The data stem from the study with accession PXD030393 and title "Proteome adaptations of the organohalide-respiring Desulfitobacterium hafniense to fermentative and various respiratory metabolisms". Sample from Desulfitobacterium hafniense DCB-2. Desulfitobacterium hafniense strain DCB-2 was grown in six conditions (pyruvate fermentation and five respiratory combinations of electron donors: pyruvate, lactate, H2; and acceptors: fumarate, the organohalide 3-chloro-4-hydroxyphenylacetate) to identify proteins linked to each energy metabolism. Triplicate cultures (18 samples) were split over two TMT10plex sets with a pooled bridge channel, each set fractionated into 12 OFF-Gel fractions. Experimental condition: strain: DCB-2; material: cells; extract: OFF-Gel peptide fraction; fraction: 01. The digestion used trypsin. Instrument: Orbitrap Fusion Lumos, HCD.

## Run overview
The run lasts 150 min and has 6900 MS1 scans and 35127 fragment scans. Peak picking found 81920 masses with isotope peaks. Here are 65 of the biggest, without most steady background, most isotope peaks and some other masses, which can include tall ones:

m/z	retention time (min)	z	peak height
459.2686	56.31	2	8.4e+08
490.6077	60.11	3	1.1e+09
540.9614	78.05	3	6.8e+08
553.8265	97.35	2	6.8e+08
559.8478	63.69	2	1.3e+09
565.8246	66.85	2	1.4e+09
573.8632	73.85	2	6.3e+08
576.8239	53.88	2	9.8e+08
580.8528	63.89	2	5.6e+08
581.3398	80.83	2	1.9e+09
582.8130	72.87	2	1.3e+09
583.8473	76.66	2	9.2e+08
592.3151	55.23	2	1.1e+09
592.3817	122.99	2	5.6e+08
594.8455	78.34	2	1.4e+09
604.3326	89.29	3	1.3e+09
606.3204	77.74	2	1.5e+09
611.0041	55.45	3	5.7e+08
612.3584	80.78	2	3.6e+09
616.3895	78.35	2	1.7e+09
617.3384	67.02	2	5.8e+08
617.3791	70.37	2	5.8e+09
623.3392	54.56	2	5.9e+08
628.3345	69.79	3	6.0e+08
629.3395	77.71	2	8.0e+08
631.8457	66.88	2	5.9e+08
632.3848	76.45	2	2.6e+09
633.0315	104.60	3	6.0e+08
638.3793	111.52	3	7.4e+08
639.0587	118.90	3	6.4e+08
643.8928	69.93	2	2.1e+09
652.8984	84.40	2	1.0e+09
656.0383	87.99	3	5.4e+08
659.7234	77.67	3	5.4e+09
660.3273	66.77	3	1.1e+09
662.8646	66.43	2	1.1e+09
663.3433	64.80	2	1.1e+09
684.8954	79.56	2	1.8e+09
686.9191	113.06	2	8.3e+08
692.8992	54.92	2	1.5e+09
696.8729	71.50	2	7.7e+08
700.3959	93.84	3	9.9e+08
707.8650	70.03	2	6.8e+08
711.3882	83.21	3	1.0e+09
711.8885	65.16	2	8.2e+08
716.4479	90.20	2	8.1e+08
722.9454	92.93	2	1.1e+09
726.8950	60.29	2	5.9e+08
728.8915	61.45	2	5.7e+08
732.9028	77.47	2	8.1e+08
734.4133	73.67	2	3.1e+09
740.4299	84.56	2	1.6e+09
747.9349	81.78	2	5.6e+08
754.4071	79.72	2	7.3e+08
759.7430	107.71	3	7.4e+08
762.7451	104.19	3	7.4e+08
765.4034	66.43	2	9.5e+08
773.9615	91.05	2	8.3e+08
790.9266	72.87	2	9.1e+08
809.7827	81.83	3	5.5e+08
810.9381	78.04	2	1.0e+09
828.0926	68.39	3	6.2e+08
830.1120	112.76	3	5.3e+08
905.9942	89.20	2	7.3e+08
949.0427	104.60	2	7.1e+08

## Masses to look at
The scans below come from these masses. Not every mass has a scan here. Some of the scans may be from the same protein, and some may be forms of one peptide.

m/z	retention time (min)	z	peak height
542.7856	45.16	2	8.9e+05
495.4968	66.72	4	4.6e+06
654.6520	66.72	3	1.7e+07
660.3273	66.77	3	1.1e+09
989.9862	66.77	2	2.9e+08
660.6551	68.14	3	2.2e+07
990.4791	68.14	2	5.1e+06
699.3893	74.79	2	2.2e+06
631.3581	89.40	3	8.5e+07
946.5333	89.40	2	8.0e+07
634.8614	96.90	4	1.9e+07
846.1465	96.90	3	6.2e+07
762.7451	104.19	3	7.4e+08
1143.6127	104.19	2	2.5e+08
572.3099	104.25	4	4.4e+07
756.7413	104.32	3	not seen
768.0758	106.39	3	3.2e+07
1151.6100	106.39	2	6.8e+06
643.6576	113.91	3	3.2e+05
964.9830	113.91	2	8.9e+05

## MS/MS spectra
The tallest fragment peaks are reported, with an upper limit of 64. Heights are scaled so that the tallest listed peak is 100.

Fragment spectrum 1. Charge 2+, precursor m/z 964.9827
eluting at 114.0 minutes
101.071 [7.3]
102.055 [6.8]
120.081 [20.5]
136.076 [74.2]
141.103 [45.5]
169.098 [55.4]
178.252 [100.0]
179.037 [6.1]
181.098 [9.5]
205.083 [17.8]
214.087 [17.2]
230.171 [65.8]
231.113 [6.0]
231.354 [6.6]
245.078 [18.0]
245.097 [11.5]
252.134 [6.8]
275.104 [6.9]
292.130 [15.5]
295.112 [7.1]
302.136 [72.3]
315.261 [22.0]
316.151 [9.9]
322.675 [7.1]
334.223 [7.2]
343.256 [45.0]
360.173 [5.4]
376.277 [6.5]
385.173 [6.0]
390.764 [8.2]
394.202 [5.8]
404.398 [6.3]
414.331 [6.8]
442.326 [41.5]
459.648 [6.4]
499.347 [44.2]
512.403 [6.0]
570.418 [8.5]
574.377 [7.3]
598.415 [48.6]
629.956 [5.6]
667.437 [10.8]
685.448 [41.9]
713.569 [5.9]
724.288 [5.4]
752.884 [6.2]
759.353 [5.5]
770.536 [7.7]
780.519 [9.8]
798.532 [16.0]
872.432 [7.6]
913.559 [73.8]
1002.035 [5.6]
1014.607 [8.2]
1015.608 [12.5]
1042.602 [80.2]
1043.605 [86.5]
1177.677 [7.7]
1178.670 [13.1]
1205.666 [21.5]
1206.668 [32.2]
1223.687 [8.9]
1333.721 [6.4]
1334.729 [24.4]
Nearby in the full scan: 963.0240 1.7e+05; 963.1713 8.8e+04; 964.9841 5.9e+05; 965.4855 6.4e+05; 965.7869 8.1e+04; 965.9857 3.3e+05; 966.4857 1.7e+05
Best hit: (tmt)-IVGVSLDEYQFM(ox)PAD (confidence 0.99)
Peaks accounted for: 205.083 (y2); 302.136 (y3); 343.256 (b1); 442.326 (b2); 499.347 (b3); 598.415 (b4); 685.448 (b5); 798.532 (b6); 913.559 (b7); 1042.602 (b8); 1205.666 (b9); 1333.721 (b10); 385.173 (y4-CH4SO); 667.437 (b5-H2O); 780.519 (b6-H2O); 315.261 (a1); 414.331 (a2); 570.418 (a4); 770.536 (a6); 1014.607 (a8); 1177.677 (a9); 141.103 (int. PA-CO); 169.098 (int. PA); 245.078 (int. DE); 245.097 (int. M(ox)P); 292.130 (int. YQ); 295.112 (int. FM(ox)); 316.151 (int. SLD); 101.071 (immonium Q); 102.055 (immonium E); 120.081 (immonium F); 136.076 (immonium Y); 230.171 (intact tag); 1043.605 (b8 M+1)

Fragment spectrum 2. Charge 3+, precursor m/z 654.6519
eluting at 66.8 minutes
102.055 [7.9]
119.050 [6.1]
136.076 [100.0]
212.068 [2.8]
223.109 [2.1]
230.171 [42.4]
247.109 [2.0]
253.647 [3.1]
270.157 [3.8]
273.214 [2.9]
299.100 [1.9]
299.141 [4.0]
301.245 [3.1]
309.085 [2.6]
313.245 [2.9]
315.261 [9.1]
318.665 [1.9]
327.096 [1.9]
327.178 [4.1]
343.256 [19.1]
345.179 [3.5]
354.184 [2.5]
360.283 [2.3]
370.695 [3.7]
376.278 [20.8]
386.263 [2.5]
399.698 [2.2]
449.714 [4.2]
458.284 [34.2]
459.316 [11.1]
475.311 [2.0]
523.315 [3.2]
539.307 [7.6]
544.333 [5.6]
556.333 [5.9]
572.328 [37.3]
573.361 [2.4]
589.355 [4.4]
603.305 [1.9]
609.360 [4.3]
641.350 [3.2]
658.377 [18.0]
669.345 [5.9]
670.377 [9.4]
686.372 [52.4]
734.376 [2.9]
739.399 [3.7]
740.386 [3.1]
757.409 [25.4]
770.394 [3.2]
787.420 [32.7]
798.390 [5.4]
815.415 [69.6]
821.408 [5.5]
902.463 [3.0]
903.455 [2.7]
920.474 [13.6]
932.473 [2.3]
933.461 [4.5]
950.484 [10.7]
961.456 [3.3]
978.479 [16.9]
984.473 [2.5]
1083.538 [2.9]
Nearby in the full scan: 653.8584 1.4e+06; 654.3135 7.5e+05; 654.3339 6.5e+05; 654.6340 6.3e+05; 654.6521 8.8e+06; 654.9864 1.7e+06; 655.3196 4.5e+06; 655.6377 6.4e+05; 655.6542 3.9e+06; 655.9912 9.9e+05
Best hit: (tmt)-IDNNEYYSNN(-nh3)M(ox)K(tmt) (confidence 0.65); (tmt)-IDNNEYYSN(-nh3)NM(ox)K(tmt) (confidence 0.05)
Peaks accounted for (best match): 376.278 (y1); 523.315 (y2); 734.376 (y4); 821.408 (y5); 984.473 (y6); 343.256 (b1); 458.284 (b2); 572.328 (b3); 686.372 (b4); 815.415 (b5); 978.479 (b6); 459.316 (y2-CH4SO); 253.647 (y2-NH3 2+); 556.333 (y3-CH4SO); 603.305 (y3-NH3); 670.377 (y4-CH4SO); 757.409 (y5-CH4SO); 920.474 (y6-CH4SO); 1083.538 (y7-CH4SO); 669.345 (b4-NH3); 798.390 (b5-NH3); 961.456 (b6-NH3); 315.261 (a1); 544.333 (a3); 658.377 (a4); 787.420 (a5); 950.484 (a6); 212.068 (int. NN(-nh3)); 299.100 (int. SNN(-nh3)); 102.055 (immonium E); 136.076 (immonium Y); 230.171 (intact tag)

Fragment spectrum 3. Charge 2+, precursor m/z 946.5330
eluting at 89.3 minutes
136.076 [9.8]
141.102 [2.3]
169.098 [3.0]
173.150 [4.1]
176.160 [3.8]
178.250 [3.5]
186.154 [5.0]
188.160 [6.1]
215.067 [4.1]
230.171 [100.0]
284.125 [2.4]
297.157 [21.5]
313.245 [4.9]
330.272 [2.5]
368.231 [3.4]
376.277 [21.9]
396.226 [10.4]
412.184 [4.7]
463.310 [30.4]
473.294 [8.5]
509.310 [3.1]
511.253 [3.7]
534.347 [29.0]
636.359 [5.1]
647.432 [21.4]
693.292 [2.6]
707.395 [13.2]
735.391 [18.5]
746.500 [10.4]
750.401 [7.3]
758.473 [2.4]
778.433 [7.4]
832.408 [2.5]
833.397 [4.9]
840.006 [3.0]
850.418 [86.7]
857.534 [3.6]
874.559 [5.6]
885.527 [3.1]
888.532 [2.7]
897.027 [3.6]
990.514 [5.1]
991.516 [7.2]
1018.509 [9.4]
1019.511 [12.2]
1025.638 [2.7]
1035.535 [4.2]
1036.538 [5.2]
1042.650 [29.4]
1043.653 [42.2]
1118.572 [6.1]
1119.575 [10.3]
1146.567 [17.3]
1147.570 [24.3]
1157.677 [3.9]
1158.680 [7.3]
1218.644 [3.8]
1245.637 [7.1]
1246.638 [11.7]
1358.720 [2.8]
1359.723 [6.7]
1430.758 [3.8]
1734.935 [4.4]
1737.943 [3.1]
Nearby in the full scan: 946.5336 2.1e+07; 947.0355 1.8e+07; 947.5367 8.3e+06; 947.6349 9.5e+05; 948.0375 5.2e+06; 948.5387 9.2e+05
Best hit: (tmt)-NYK(succ)DPAQVLASK(tmt) (confidence 0.90)
Peaks accounted for: 376.277 (y1); 463.310 (y2); 534.347 (y3); 647.432 (y4); 746.500 (y5); 874.559 (y6); 1042.650 (y8); 1157.677 (y9); 735.391 (b3); 850.418 (b4); 1018.509 (b6); 1146.567 (b7); 1245.637 (b8); 1358.720 (b9); 857.534 (y6-NH3); 832.408 (b4-H2O); 833.397 (b4-NH3); 707.395 (a3); 990.514 (a6); 1118.572 (a7); 141.102 (int. PA-CO); 169.098 (int. PA); 284.125 (int. DPA); 297.157 (int. PAQ); 396.226 (int. PAQV); 412.184 (int. DPAQ); 509.310 (int. PAQVL); 136.076 (immonium Y); 230.171 (intact tag); 1147.570 (b7 M+1)

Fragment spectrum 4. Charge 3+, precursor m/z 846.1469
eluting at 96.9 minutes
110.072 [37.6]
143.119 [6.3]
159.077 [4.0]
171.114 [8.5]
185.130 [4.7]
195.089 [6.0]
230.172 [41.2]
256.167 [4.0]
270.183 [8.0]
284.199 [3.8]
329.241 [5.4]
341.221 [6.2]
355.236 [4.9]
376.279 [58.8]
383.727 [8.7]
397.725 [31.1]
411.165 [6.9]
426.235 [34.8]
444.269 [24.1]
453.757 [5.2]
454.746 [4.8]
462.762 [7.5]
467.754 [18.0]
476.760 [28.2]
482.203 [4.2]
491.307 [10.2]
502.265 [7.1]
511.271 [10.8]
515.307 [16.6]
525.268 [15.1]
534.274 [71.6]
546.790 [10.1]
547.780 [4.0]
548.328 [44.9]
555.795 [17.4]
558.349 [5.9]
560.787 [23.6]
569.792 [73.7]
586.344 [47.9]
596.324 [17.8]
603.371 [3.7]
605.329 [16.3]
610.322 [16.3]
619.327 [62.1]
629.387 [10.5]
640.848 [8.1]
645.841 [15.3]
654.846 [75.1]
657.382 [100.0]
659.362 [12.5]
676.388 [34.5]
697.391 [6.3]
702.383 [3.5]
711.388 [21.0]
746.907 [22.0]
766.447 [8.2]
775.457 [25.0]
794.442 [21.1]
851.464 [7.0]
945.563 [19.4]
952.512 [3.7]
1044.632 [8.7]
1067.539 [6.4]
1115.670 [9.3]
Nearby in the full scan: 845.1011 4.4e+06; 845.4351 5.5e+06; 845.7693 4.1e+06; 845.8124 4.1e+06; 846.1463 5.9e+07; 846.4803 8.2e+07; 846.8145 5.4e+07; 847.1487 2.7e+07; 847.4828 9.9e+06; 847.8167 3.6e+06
Best hit: (tmt)-VDAAAHGTN(deam)AVAIAVVAVQGDK(tmt) (confidence 0.99)
Peaks accounted for: 376.279 (y1); 491.307 (y2); 548.328 (y3); 676.388 (y4); 775.457 (y5); 945.563 (y7); 1044.632 (y8); 1115.670 (y9); 329.241 (b1); 444.269 (b2); 515.307 (b3); 586.344 (b4); 657.382 (b5); 794.442 (b6); 397.725 (b6 2+); 851.464 (b7); 426.235 (b7 2+); 952.512 (b8); 476.760 (b8 2+); 1067.539 (b9); 534.274 (b9 2+); 569.792 (b10 2+); 619.327 (b11 2+); 654.846 (b12 2+); 711.388 (b13 2+); 746.907 (b14 2+); 659.362 (y4-NH3); 467.754 (b8-H2O 2+); 525.268 (b9-H2O 2+); 560.787 (b10-H2O 2+); 610.322 (b11-H2O 2+); 645.841 (b12-H2O 2+); 702.383 (b13-H2O 2+); 558.349 (a4); 629.387 (a5); 766.447 (a6); 143.119 (int. AV-CO); 159.077 (int. GT); 171.114 (int. AV); 185.130 (int. AI); 195.089 (int. HG); 256.167 (int. AIA); 270.183 (int. AVV); 284.199 (int. VAI); 341.221 (int. AVVA); 355.236 (int. AVAI); 411.165 (int. HGTN(deam)); 110.072 (immonium H); 230.172 (intact tag)

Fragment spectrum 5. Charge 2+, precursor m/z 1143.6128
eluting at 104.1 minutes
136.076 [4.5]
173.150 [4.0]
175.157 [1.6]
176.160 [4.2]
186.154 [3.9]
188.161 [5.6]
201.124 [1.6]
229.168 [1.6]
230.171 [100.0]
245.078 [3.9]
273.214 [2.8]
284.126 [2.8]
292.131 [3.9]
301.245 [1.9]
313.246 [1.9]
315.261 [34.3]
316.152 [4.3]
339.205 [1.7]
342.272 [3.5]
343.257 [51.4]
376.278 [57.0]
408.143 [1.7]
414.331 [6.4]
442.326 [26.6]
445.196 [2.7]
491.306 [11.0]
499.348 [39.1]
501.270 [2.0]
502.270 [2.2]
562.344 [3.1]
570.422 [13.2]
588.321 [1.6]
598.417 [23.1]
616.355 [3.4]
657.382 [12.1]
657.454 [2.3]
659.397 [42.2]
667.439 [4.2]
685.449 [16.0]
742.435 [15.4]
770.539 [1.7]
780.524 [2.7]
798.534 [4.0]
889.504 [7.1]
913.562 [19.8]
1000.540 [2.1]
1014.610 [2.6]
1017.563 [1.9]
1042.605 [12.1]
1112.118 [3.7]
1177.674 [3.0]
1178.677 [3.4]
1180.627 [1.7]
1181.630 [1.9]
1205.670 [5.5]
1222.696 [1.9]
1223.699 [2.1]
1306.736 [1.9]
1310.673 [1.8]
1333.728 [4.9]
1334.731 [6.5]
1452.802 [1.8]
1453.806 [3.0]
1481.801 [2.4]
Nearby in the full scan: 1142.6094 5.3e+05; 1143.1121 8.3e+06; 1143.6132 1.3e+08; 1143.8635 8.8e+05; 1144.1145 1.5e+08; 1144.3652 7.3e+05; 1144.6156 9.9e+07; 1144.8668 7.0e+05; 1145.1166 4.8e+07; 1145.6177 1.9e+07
Compared with scan 1, this peptide measures about 357.26 Da heavier. The peaks in common include scan 1's b3, b4, b5, b6, b7, b8, b9 and b10. Shifted by that mass: scan 1's y2 to 562.344 (y3 here), y3 to 659.397 (y4 here).
Best hit: (tmt)-IVGVSLDEYQFM(ox)PADK(tmt) (confidence 0.99)
Peaks accounted for: 376.278 (y1); 491.306 (y2); 562.344 (y3); 659.397 (y4); 343.257 (b1); 442.326 (b2); 499.348 (b3); 598.417 (b4); 685.449 (b5); 798.534 (b6); 913.562 (b7); 1042.605 (b8); 1205.670 (b9); 1333.728 (b10); 742.435 (y5-CH4SO); 889.504 (y6-CH4SO); 1017.563 (y7-CH4SO); 1180.627 (y8-CH4SO); 667.439 (b5-H2O); 780.524 (b6-H2O); 315.261 (a1); 414.331 (a2); 570.422 (a4); 657.454 (a5); 770.539 (a6); 1014.610 (a8); 1177.674 (a9); 201.124 (int. SL); 245.078 (int. DE); 284.126 (int. PAD); 292.131 (int. YQ); 316.152 (int. SLD); 408.143 (int. DEY); 445.196 (int. SLDE); 136.076 (immonium Y); 230.171 (intact tag); 1178.677 (a9 M+1); 1181.630 (y8-CH4SO M+1); 1334.731 (b10 M+1)

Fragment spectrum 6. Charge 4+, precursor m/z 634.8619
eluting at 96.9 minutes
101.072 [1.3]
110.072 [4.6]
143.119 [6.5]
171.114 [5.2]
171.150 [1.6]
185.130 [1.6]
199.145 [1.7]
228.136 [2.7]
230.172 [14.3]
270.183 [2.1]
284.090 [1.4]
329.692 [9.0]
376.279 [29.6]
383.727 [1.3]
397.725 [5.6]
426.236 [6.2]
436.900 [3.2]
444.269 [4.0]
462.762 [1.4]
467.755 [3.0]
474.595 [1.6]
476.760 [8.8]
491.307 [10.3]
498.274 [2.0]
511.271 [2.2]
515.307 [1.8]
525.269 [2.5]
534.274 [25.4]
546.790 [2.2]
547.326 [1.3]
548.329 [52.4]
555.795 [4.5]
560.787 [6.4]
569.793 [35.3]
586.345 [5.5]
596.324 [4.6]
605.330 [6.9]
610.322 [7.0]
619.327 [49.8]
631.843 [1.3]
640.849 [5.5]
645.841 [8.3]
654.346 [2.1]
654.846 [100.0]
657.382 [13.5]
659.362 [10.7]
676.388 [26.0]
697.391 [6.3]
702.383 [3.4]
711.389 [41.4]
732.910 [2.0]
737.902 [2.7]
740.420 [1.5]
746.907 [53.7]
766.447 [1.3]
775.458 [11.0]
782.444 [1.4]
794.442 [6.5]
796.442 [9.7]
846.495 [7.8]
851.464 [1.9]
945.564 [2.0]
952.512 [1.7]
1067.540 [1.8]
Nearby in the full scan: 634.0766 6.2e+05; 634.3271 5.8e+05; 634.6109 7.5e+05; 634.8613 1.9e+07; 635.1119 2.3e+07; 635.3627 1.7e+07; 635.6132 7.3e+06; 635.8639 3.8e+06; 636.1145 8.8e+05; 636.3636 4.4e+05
The same neutral mass as scan 4, at another charge and at about the same time. Recurring here: that scan's b13 2+, b14 2+, y1, y2, y3, y4, y5 and y7.
Best hit: (tmt)-VDAAAHGTN(deam)AVAIAVVAVQGDK(tmt) (confidence 0.99)
Peaks accounted for: 376.279 (y1); 491.307 (y2); 548.329 (y3); 676.388 (y4); 775.458 (y5); 846.495 (y6); 945.564 (y7); 444.269 (b2); 515.307 (b3); 586.345 (b4); 657.382 (b5); 794.442 (b6); 397.725 (b6 2+); 851.464 (b7); 426.236 (b7 2+); 952.512 (b8); 476.760 (b8 2+); 1067.540 (b9); 534.274 (b9 2+); 569.793 (b10 2+); 619.327 (b11 2+); 654.846 (b12 2+); 711.389 (b13 2+); 746.907 (b14 2+); 796.442 (b15 2+); 659.362 (y4-NH3); 329.692 (y4-H2O 2+); 467.755 (b8-H2O 2+); 525.269 (b9-H2O 2+); 560.787 (b10-H2O 2+); 610.322 (b11-H2O 2+); 645.841 (b12-H2O 2+); 702.383 (b13-H2O 2+); 737.902 (b14-H2O 2+); 766.447 (a6); 143.119 (int. AV-CO); 171.114 (int. AV); 171.150 (int. VV-CO); 185.130 (int. AI); 199.145 (int. VV); 228.136 (int. VQ); 270.183 (int. AVV); 101.072 (immonium Q); 110.072 (immonium H); 230.172 (intact tag)

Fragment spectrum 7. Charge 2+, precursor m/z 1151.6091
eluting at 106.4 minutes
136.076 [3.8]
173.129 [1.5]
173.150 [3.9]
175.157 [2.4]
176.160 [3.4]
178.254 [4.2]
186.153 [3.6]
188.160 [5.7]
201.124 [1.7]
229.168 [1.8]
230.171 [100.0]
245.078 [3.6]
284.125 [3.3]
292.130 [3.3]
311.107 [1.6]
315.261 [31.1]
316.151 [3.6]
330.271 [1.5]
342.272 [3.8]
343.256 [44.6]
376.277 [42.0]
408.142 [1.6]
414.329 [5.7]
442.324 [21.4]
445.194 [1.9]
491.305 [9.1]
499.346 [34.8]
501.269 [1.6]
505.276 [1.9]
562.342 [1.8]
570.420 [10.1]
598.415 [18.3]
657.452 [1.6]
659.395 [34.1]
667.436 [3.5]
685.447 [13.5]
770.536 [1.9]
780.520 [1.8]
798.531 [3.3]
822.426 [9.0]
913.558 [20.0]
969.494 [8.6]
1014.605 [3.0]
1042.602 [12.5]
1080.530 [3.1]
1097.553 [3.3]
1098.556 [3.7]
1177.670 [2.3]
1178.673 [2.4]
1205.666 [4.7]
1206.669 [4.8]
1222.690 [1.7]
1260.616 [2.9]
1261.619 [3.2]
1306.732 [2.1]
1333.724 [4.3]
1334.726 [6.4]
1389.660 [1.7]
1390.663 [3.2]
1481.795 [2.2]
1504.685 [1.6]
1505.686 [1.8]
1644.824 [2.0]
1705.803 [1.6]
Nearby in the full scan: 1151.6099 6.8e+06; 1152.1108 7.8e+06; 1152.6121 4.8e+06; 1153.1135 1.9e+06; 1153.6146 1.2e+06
Compared with scan 5, this peptide measures about 15.99 Da heavier. Shared peaks include scan 5's b7, b8, b9, b10, y1, y2, y3 and y4.
Best hit: (tmt)-IVGVSLDEYQFM(diox)PADK(tmt) (confidence 0.90)
Peaks accounted for: 376.277 (y1); 491.305 (y2); 562.342 (y3); 659.395 (y4); 822.426 (y5); 969.494 (y6); 1097.553 (y7); 1260.616 (y8); 1389.660 (y9); 1504.685 (y10); 343.256 (b1); 442.324 (b2); 499.346 (b3); 598.415 (b4); 685.447 (b5); 798.531 (b6); 913.558 (b7); 1042.602 (b8); 1205.666 (b9); 1333.724 (b10); 1080.530 (y7-NH3); 667.436 (b5-H2O); 780.520 (b6-H2O); 315.261 (a1); 414.329 (a2); 570.420 (a4); 657.452 (a5); 770.536 (a6); 1014.605 (a8); 1177.670 (a9); 173.129 (int. SL-CO); 201.124 (int. SL); 245.078 (int. DE); 284.125 (int. PAD); 292.130 (int. YQ); 311.107 (int. FM(diox)); 316.151 (int. SLD); 408.142 (int. DEY); 445.194 (int. SLDE); 136.076 (immonium Y); 230.171 (intact tag); 1098.556 (y7 M+1); 1178.673 (a9 M+1); 1206.669 (b9 M+1); 1261.619 (y8 M+1); 1334.726 (b10 M+1); 1505.686 (y10 M+1)

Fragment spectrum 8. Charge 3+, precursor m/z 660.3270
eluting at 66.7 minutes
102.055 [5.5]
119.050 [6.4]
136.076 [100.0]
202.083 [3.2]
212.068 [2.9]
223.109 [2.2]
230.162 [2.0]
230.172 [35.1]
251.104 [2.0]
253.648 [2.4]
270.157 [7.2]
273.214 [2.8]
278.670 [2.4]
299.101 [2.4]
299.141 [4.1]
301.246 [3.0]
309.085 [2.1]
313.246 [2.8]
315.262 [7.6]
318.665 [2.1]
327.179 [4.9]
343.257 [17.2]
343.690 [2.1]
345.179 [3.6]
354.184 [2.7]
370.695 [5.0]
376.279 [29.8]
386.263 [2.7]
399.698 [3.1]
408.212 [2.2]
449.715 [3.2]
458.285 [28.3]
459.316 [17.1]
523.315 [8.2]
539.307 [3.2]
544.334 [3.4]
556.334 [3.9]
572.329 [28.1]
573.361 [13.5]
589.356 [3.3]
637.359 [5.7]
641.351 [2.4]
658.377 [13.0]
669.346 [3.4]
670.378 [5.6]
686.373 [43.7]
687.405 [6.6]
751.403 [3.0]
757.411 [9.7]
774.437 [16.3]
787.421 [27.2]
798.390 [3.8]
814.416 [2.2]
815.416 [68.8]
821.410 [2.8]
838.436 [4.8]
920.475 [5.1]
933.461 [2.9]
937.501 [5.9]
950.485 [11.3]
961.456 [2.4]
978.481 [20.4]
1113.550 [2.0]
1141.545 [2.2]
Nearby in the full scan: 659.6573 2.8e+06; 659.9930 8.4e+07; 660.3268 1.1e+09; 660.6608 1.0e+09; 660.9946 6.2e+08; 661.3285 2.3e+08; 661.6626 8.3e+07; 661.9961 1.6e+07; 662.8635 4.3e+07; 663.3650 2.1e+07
Best hit: (tmt)-IDNNEYYSNNM(ox)K(tmt) (confidence 0.99)
Peaks accounted for: 376.279 (y1); 523.315 (y2); 637.359 (y3); 751.403 (y4); 838.436 (y5); 343.257 (b1); 458.285 (b2); 572.329 (b3); 686.373 (b4); 815.416 (b5); 978.481 (b6); 1141.545 (b7); 459.316 (y2-CH4SO); 253.648 (y2-NH3 2+); 573.361 (y3-CH4SO); 687.405 (y4-CH4SO); 774.437 (y5-CH4SO); 821.410 (y5-NH3); 937.501 (y6-CH4SO); 669.346 (b4-NH3); 798.390 (b5-NH3); 961.456 (b6-NH3); 315.262 (a1); 544.334 (a3); 658.377 (a4); 787.421 (a5); 950.485 (a6); 1113.550 (a7); 202.083 (int. SN); 223.109 (int. YS-CO); 251.104 (int. YS); 102.055 (immonium E); 136.076 (immonium Y); 230.172 (intact tag)

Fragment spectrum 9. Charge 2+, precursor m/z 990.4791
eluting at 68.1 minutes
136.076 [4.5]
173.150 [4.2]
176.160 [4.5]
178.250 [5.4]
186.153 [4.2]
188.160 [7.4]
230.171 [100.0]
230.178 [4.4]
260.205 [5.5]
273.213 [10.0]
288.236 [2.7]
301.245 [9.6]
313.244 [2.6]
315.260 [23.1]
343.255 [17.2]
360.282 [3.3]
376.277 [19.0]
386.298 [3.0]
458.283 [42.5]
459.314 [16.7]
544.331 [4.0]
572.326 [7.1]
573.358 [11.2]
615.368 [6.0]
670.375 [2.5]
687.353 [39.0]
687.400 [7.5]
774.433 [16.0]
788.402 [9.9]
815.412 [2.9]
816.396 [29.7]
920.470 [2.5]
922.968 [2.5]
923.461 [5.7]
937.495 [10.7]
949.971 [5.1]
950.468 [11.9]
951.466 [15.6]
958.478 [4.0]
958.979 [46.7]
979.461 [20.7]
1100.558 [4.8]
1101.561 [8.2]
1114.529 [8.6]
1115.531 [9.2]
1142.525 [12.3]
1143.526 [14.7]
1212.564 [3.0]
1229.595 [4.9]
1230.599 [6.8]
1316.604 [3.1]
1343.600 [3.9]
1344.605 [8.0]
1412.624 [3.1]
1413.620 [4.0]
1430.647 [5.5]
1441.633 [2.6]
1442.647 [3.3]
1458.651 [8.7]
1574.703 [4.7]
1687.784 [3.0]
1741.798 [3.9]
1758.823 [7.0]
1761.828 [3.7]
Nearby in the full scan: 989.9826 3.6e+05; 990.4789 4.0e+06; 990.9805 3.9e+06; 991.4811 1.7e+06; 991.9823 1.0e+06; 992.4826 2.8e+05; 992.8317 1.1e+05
Relative to scan 8, the neutral mass is about 0.98 Da heavier. Shared peaks include scan 8's b1, b2, b3 and y1. Shifted by that mass: scan 8's b4 to 687.353, b5 to 816.396, b6 to 979.461, b7 to 1142.525.
Best hit: (tmt)-IDNN(deam)EYYSNNM(ox)K(tmt) (confidence 0.99)
Peaks accounted for: 376.277 (y1); 343.255 (b1); 458.283 (b2); 572.326 (b3); 687.353 (b4); 816.396 (b5); 979.461 (b6); 1142.525 (b7); 1343.600 (b9); 459.314 (y2-CH4SO); 573.358 (y3-CH4SO); 687.400 (y4-CH4SO); 774.433 (y5-CH4SO); 937.495 (y6-CH4SO); 1100.558 (y7-CH4SO); 315.260 (a1); 544.331 (a3); 788.402 (a5); 951.466 (a6); 1114.529 (a7); 958.478 (prec-CH4SO 2+); 136.076 (immonium Y); 230.171 (intact tag); 1115.531 (a7 M+1); 1143.526 (b7 M+1)

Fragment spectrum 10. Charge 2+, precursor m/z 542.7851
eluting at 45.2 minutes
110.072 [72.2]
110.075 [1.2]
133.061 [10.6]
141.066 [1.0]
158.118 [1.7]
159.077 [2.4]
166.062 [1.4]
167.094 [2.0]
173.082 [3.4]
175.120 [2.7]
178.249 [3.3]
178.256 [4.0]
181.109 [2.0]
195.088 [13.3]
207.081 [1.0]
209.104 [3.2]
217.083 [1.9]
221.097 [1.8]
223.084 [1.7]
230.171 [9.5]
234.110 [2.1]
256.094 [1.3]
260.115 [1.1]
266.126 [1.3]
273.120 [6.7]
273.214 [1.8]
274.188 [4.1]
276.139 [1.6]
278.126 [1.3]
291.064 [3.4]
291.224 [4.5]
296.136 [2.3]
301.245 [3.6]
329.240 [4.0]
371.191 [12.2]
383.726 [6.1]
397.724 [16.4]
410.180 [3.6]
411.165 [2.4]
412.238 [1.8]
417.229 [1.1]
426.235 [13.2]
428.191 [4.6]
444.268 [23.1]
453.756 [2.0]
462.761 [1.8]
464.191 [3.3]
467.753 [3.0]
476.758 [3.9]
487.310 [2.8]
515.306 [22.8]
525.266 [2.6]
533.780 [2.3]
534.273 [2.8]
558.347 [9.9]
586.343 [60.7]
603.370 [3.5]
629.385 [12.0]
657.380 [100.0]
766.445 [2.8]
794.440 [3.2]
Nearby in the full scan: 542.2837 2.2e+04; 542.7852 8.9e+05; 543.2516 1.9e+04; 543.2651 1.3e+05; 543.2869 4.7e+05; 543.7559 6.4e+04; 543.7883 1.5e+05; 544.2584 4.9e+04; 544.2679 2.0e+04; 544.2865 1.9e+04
Against scan 6, the neutral mass is about 1451.86 Da lighter. Recurring here: scan 6's b2, b3, b4, b5, b6, b6 2+, b7 2+ and b8 2+.
Best hit: (tmt)-VDAAAHGTN (confidence 0.99)
Peaks accounted for: 133.061 (y1); 234.110 (y2); 428.191 (y4); 329.240 (b1); 444.268 (b2); 515.306 (b3); 586.343 (b4); 657.380 (b5); 794.440 (b6); 397.724 (b6 2+); 426.235 (b7 2+); 476.758 (b8 2+); 217.083 (y2-NH3); 273.120 (y3-H2O); 410.180 (y4-H2O); 411.165 (y4-NH3); 417.229 (b7-H2O 2+); 467.753 (b8-H2O 2+); 301.245 (a1); 487.310 (a3); 558.347 (a4); 629.385 (a5); 766.445 (a6); 533.780 (prec-H2O 2+); 534.273 (prec-NH3 2+); 141.066 (int. GT-H2O); 159.077 (int. GT); 167.094 (int. HG-CO); 181.109 (int. AH-CO); 195.088 (int. HG); 209.104 (int. AH); 266.126 (int. AHG); 278.126 (int. HGT-H2O); 296.136 (int. HGT); 110.072 (immonium H); 230.171 (intact tag)

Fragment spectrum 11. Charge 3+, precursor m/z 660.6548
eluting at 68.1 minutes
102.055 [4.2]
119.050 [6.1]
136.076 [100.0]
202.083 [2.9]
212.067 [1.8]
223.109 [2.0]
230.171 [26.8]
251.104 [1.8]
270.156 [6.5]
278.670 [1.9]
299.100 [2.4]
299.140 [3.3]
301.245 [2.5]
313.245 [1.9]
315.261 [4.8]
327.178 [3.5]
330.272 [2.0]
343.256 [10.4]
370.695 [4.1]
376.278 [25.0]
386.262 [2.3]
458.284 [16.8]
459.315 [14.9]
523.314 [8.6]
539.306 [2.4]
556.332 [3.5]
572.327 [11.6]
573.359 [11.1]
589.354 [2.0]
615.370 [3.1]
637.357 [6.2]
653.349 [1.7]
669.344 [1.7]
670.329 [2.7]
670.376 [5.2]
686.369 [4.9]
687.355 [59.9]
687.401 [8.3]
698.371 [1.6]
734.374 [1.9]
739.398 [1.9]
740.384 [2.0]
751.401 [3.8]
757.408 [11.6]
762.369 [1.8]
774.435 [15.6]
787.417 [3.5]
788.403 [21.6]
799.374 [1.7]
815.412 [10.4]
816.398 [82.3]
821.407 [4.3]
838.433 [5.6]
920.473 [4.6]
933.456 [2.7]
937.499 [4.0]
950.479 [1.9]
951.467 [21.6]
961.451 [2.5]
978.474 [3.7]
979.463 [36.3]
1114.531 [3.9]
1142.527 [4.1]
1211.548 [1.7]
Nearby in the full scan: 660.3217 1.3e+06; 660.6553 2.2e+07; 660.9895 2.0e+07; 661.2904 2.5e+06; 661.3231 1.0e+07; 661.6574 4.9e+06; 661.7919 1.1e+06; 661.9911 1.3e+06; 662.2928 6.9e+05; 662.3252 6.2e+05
The same neutral mass as scan 9, in a different charge state and at about the same time. The peaks in common include that scan's b1, b2, b3, b4, b5, b6, b7 and y1.
Best hit: (tmt)-IDNN(deam)EYYSNNM(ox)K(tmt) (confidence 0.98)
Peaks accounted for: 376.278 (y1); 523.314 (y2); 637.357 (y3); 751.401 (y4); 838.433 (y5); 343.256 (b1); 458.284 (b2); 572.327 (b3); 687.355 (b4); 816.398 (b5); 979.463 (b6); 1142.527 (b7); 459.315 (y2-CH4SO); 573.359 (y3-CH4SO); 687.401 (y4-CH4SO); 734.374 (y4-NH3); 774.435 (y5-CH4SO); 821.407 (y5-NH3); 937.499 (y6-CH4SO); 669.344 (b4-H2O); 670.329 (b4-NH3); 799.374 (b5-NH3); 961.451 (b6-H2O); 1211.548 (b8-H2O); 315.261 (a1); 788.403 (a5); 951.467 (a6); 1114.531 (a7); 202.083 (int. SN); 223.109 (int. YS-CO); 251.104 (int. YS); 102.055 (immonium E); 136.076 (immonium Y); 230.171 (intact tag)

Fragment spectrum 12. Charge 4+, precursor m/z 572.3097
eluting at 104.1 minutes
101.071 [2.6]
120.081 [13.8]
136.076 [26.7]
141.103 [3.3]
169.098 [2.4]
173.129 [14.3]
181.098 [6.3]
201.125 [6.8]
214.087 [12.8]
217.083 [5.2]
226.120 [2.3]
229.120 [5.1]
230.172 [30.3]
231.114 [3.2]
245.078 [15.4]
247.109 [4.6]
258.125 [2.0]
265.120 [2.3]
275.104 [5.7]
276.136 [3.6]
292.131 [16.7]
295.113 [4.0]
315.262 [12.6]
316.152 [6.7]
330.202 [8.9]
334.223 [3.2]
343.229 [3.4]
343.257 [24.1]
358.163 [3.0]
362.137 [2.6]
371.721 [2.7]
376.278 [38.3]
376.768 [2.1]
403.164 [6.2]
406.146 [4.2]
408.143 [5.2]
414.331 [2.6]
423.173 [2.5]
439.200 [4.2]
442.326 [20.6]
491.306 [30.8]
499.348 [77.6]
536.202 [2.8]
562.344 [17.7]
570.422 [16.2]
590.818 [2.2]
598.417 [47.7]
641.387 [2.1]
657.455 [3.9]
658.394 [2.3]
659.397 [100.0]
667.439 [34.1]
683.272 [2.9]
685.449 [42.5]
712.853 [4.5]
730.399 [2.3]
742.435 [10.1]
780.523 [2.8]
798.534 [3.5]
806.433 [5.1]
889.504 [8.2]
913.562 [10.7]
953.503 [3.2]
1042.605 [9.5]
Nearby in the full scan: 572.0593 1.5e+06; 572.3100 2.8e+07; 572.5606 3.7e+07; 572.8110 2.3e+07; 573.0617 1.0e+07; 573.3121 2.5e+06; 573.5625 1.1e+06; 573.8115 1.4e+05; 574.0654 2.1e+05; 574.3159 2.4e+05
Same neutral mass as scan 5, at another charge and at about the same time. The peaks in common include scan 5's b5, b6, b7, b8, y1, y2, y3 and y4.
Best hit: (tmt)-IVGVSLDEYQFM(ox)PADK(tmt) (confidence 0.99)
Peaks accounted for: 376.278 (y1); 491.306 (y2); 562.344 (y3); 659.397 (y4); 330.202 (y4 2+); 806.433 (y5); 953.503 (y6); 343.257 (b1); 442.326 (b2); 499.348 (b3); 598.417 (b4); 685.449 (b5); 798.534 (b6); 913.562 (b7); 1042.605 (b8); 641.387 (y4-H2O); 742.435 (y5-CH4SO); 889.504 (y6-CH4SO); 667.439 (b5-H2O); 780.523 (b6-H2O); 315.262 (a1); 414.331 (a2); 570.422 (a4); 657.455 (a5); 141.103 (int. PA-CO); 169.098 (int. PA); 173.129 (int. SL-CO); 201.125 (int. SL); 217.083 (int. DE-CO); 229.120 (int. LD); 245.078 (int. DE); 276.136 (int. QF); 292.131 (int. YQ); 295.113 (int. FM(ox)); 316.152 (int. SLD); 358.163 (int. LDE); 408.143 (int. DEY); 423.173 (int. QFM(ox)); 439.200 (int. YQF); 536.202 (int. DEYQ); 101.071 (immonium Q); 120.081 (immonium F); 136.076 (immonium Y); 230.172 (intact tag)

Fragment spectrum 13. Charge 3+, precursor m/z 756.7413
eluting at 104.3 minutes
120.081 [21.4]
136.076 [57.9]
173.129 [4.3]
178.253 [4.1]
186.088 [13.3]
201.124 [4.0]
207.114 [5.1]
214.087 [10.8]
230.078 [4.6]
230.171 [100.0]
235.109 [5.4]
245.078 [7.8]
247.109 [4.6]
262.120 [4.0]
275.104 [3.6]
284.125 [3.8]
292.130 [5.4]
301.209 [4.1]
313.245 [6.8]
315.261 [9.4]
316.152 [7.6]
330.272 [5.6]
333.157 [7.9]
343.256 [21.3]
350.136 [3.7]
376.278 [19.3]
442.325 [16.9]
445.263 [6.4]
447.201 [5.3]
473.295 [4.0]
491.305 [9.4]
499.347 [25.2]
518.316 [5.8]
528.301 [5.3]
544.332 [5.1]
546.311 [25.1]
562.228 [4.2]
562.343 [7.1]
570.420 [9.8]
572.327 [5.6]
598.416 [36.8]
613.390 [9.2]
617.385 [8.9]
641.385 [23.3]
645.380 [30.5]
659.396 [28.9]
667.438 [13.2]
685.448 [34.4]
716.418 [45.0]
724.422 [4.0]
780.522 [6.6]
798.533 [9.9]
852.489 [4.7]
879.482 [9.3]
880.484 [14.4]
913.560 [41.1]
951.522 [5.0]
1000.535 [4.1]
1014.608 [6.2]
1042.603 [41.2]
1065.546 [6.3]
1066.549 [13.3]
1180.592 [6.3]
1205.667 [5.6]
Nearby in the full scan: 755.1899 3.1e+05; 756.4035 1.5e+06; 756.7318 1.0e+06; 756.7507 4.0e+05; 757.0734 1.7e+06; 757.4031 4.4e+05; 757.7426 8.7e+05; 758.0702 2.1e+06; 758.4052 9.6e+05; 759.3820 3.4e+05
Best hit: unknown

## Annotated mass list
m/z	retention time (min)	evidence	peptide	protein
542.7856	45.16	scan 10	(tmt)-VDAAAHGTN	Uncharacterized protein (B8FRH6)
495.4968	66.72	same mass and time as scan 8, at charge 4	(tmt)-IDNNEYYSNNM(ox)K(tmt)	Uncharacterized protein (B8FRH6)
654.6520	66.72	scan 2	(tmt)-IDNNEYYSNN(-nh3)M(ox)K(tmt) (uncertain)	Uncharacterized protein (B8FRH6), if the peptide is right
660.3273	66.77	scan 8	(tmt)-IDNNEYYSNNM(ox)K(tmt)	Uncharacterized protein (B8FRH6)
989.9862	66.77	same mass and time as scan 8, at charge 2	(tmt)-IDNNEYYSNNM(ox)K(tmt)	Uncharacterized protein (B8FRH6)
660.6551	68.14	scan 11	(tmt)-IDNN(deam)EYYSNNM(ox)K(tmt)	Uncharacterized protein (B8FRH6)
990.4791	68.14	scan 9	(tmt)-IDNN(deam)EYYSNNM(ox)K(tmt)	Uncharacterized protein (B8FRH6)
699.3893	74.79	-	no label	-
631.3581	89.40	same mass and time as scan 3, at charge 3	(tmt)-NYK(succ)DPAQVLASK(tmt)	Uncharacterized protein (B8FRH6)
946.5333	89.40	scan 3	(tmt)-NYK(succ)DPAQVLASK(tmt)	Uncharacterized protein (B8FRH6)
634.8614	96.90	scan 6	(tmt)-VDAAAHGTN(deam)AVAIAVVAVQGDK(tmt)	Uncharacterized protein (B8FRH6)
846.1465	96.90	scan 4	(tmt)-VDAAAHGTN(deam)AVAIAVVAVQGDK(tmt)	Uncharacterized protein (B8FRH6)
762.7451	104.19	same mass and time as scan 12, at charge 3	(tmt)-IVGVSLDEYQFM(ox)PADK(tmt)	Uncharacterized protein (B8FRH6)
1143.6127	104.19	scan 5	(tmt)-IVGVSLDEYQFM(ox)PADK(tmt)	Uncharacterized protein (B8FRH6)
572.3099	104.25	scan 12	(tmt)-IVGVSLDEYQFM(ox)PADK(tmt)	Uncharacterized protein (B8FRH6)
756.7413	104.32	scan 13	no label	-
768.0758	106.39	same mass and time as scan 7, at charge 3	(tmt)-IVGVSLDEYQFM(diox)PADK(tmt)	Uncharacterized protein (B8FRH6)
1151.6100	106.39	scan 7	(tmt)-IVGVSLDEYQFM(diox)PADK(tmt)	Uncharacterized protein (B8FRH6)
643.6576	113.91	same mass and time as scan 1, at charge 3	(tmt)-IVGVSLDEYQFM(ox)PAD	Uncharacterized protein (B8FRH6)
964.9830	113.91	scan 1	(tmt)-IVGVSLDEYQFM(ox)PAD	Uncharacterized protein (B8FRH6)

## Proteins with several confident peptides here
- Scans 1, 3, 4, 5, 6, 7, 8, 9, 10, 11 and 12: 6 peptides of Uncharacterized protein (Dhaf_3720, B8FRH6). These scans cover residues 41-78 and 92-115 of its 183 residues. Scan 2 may belong here too.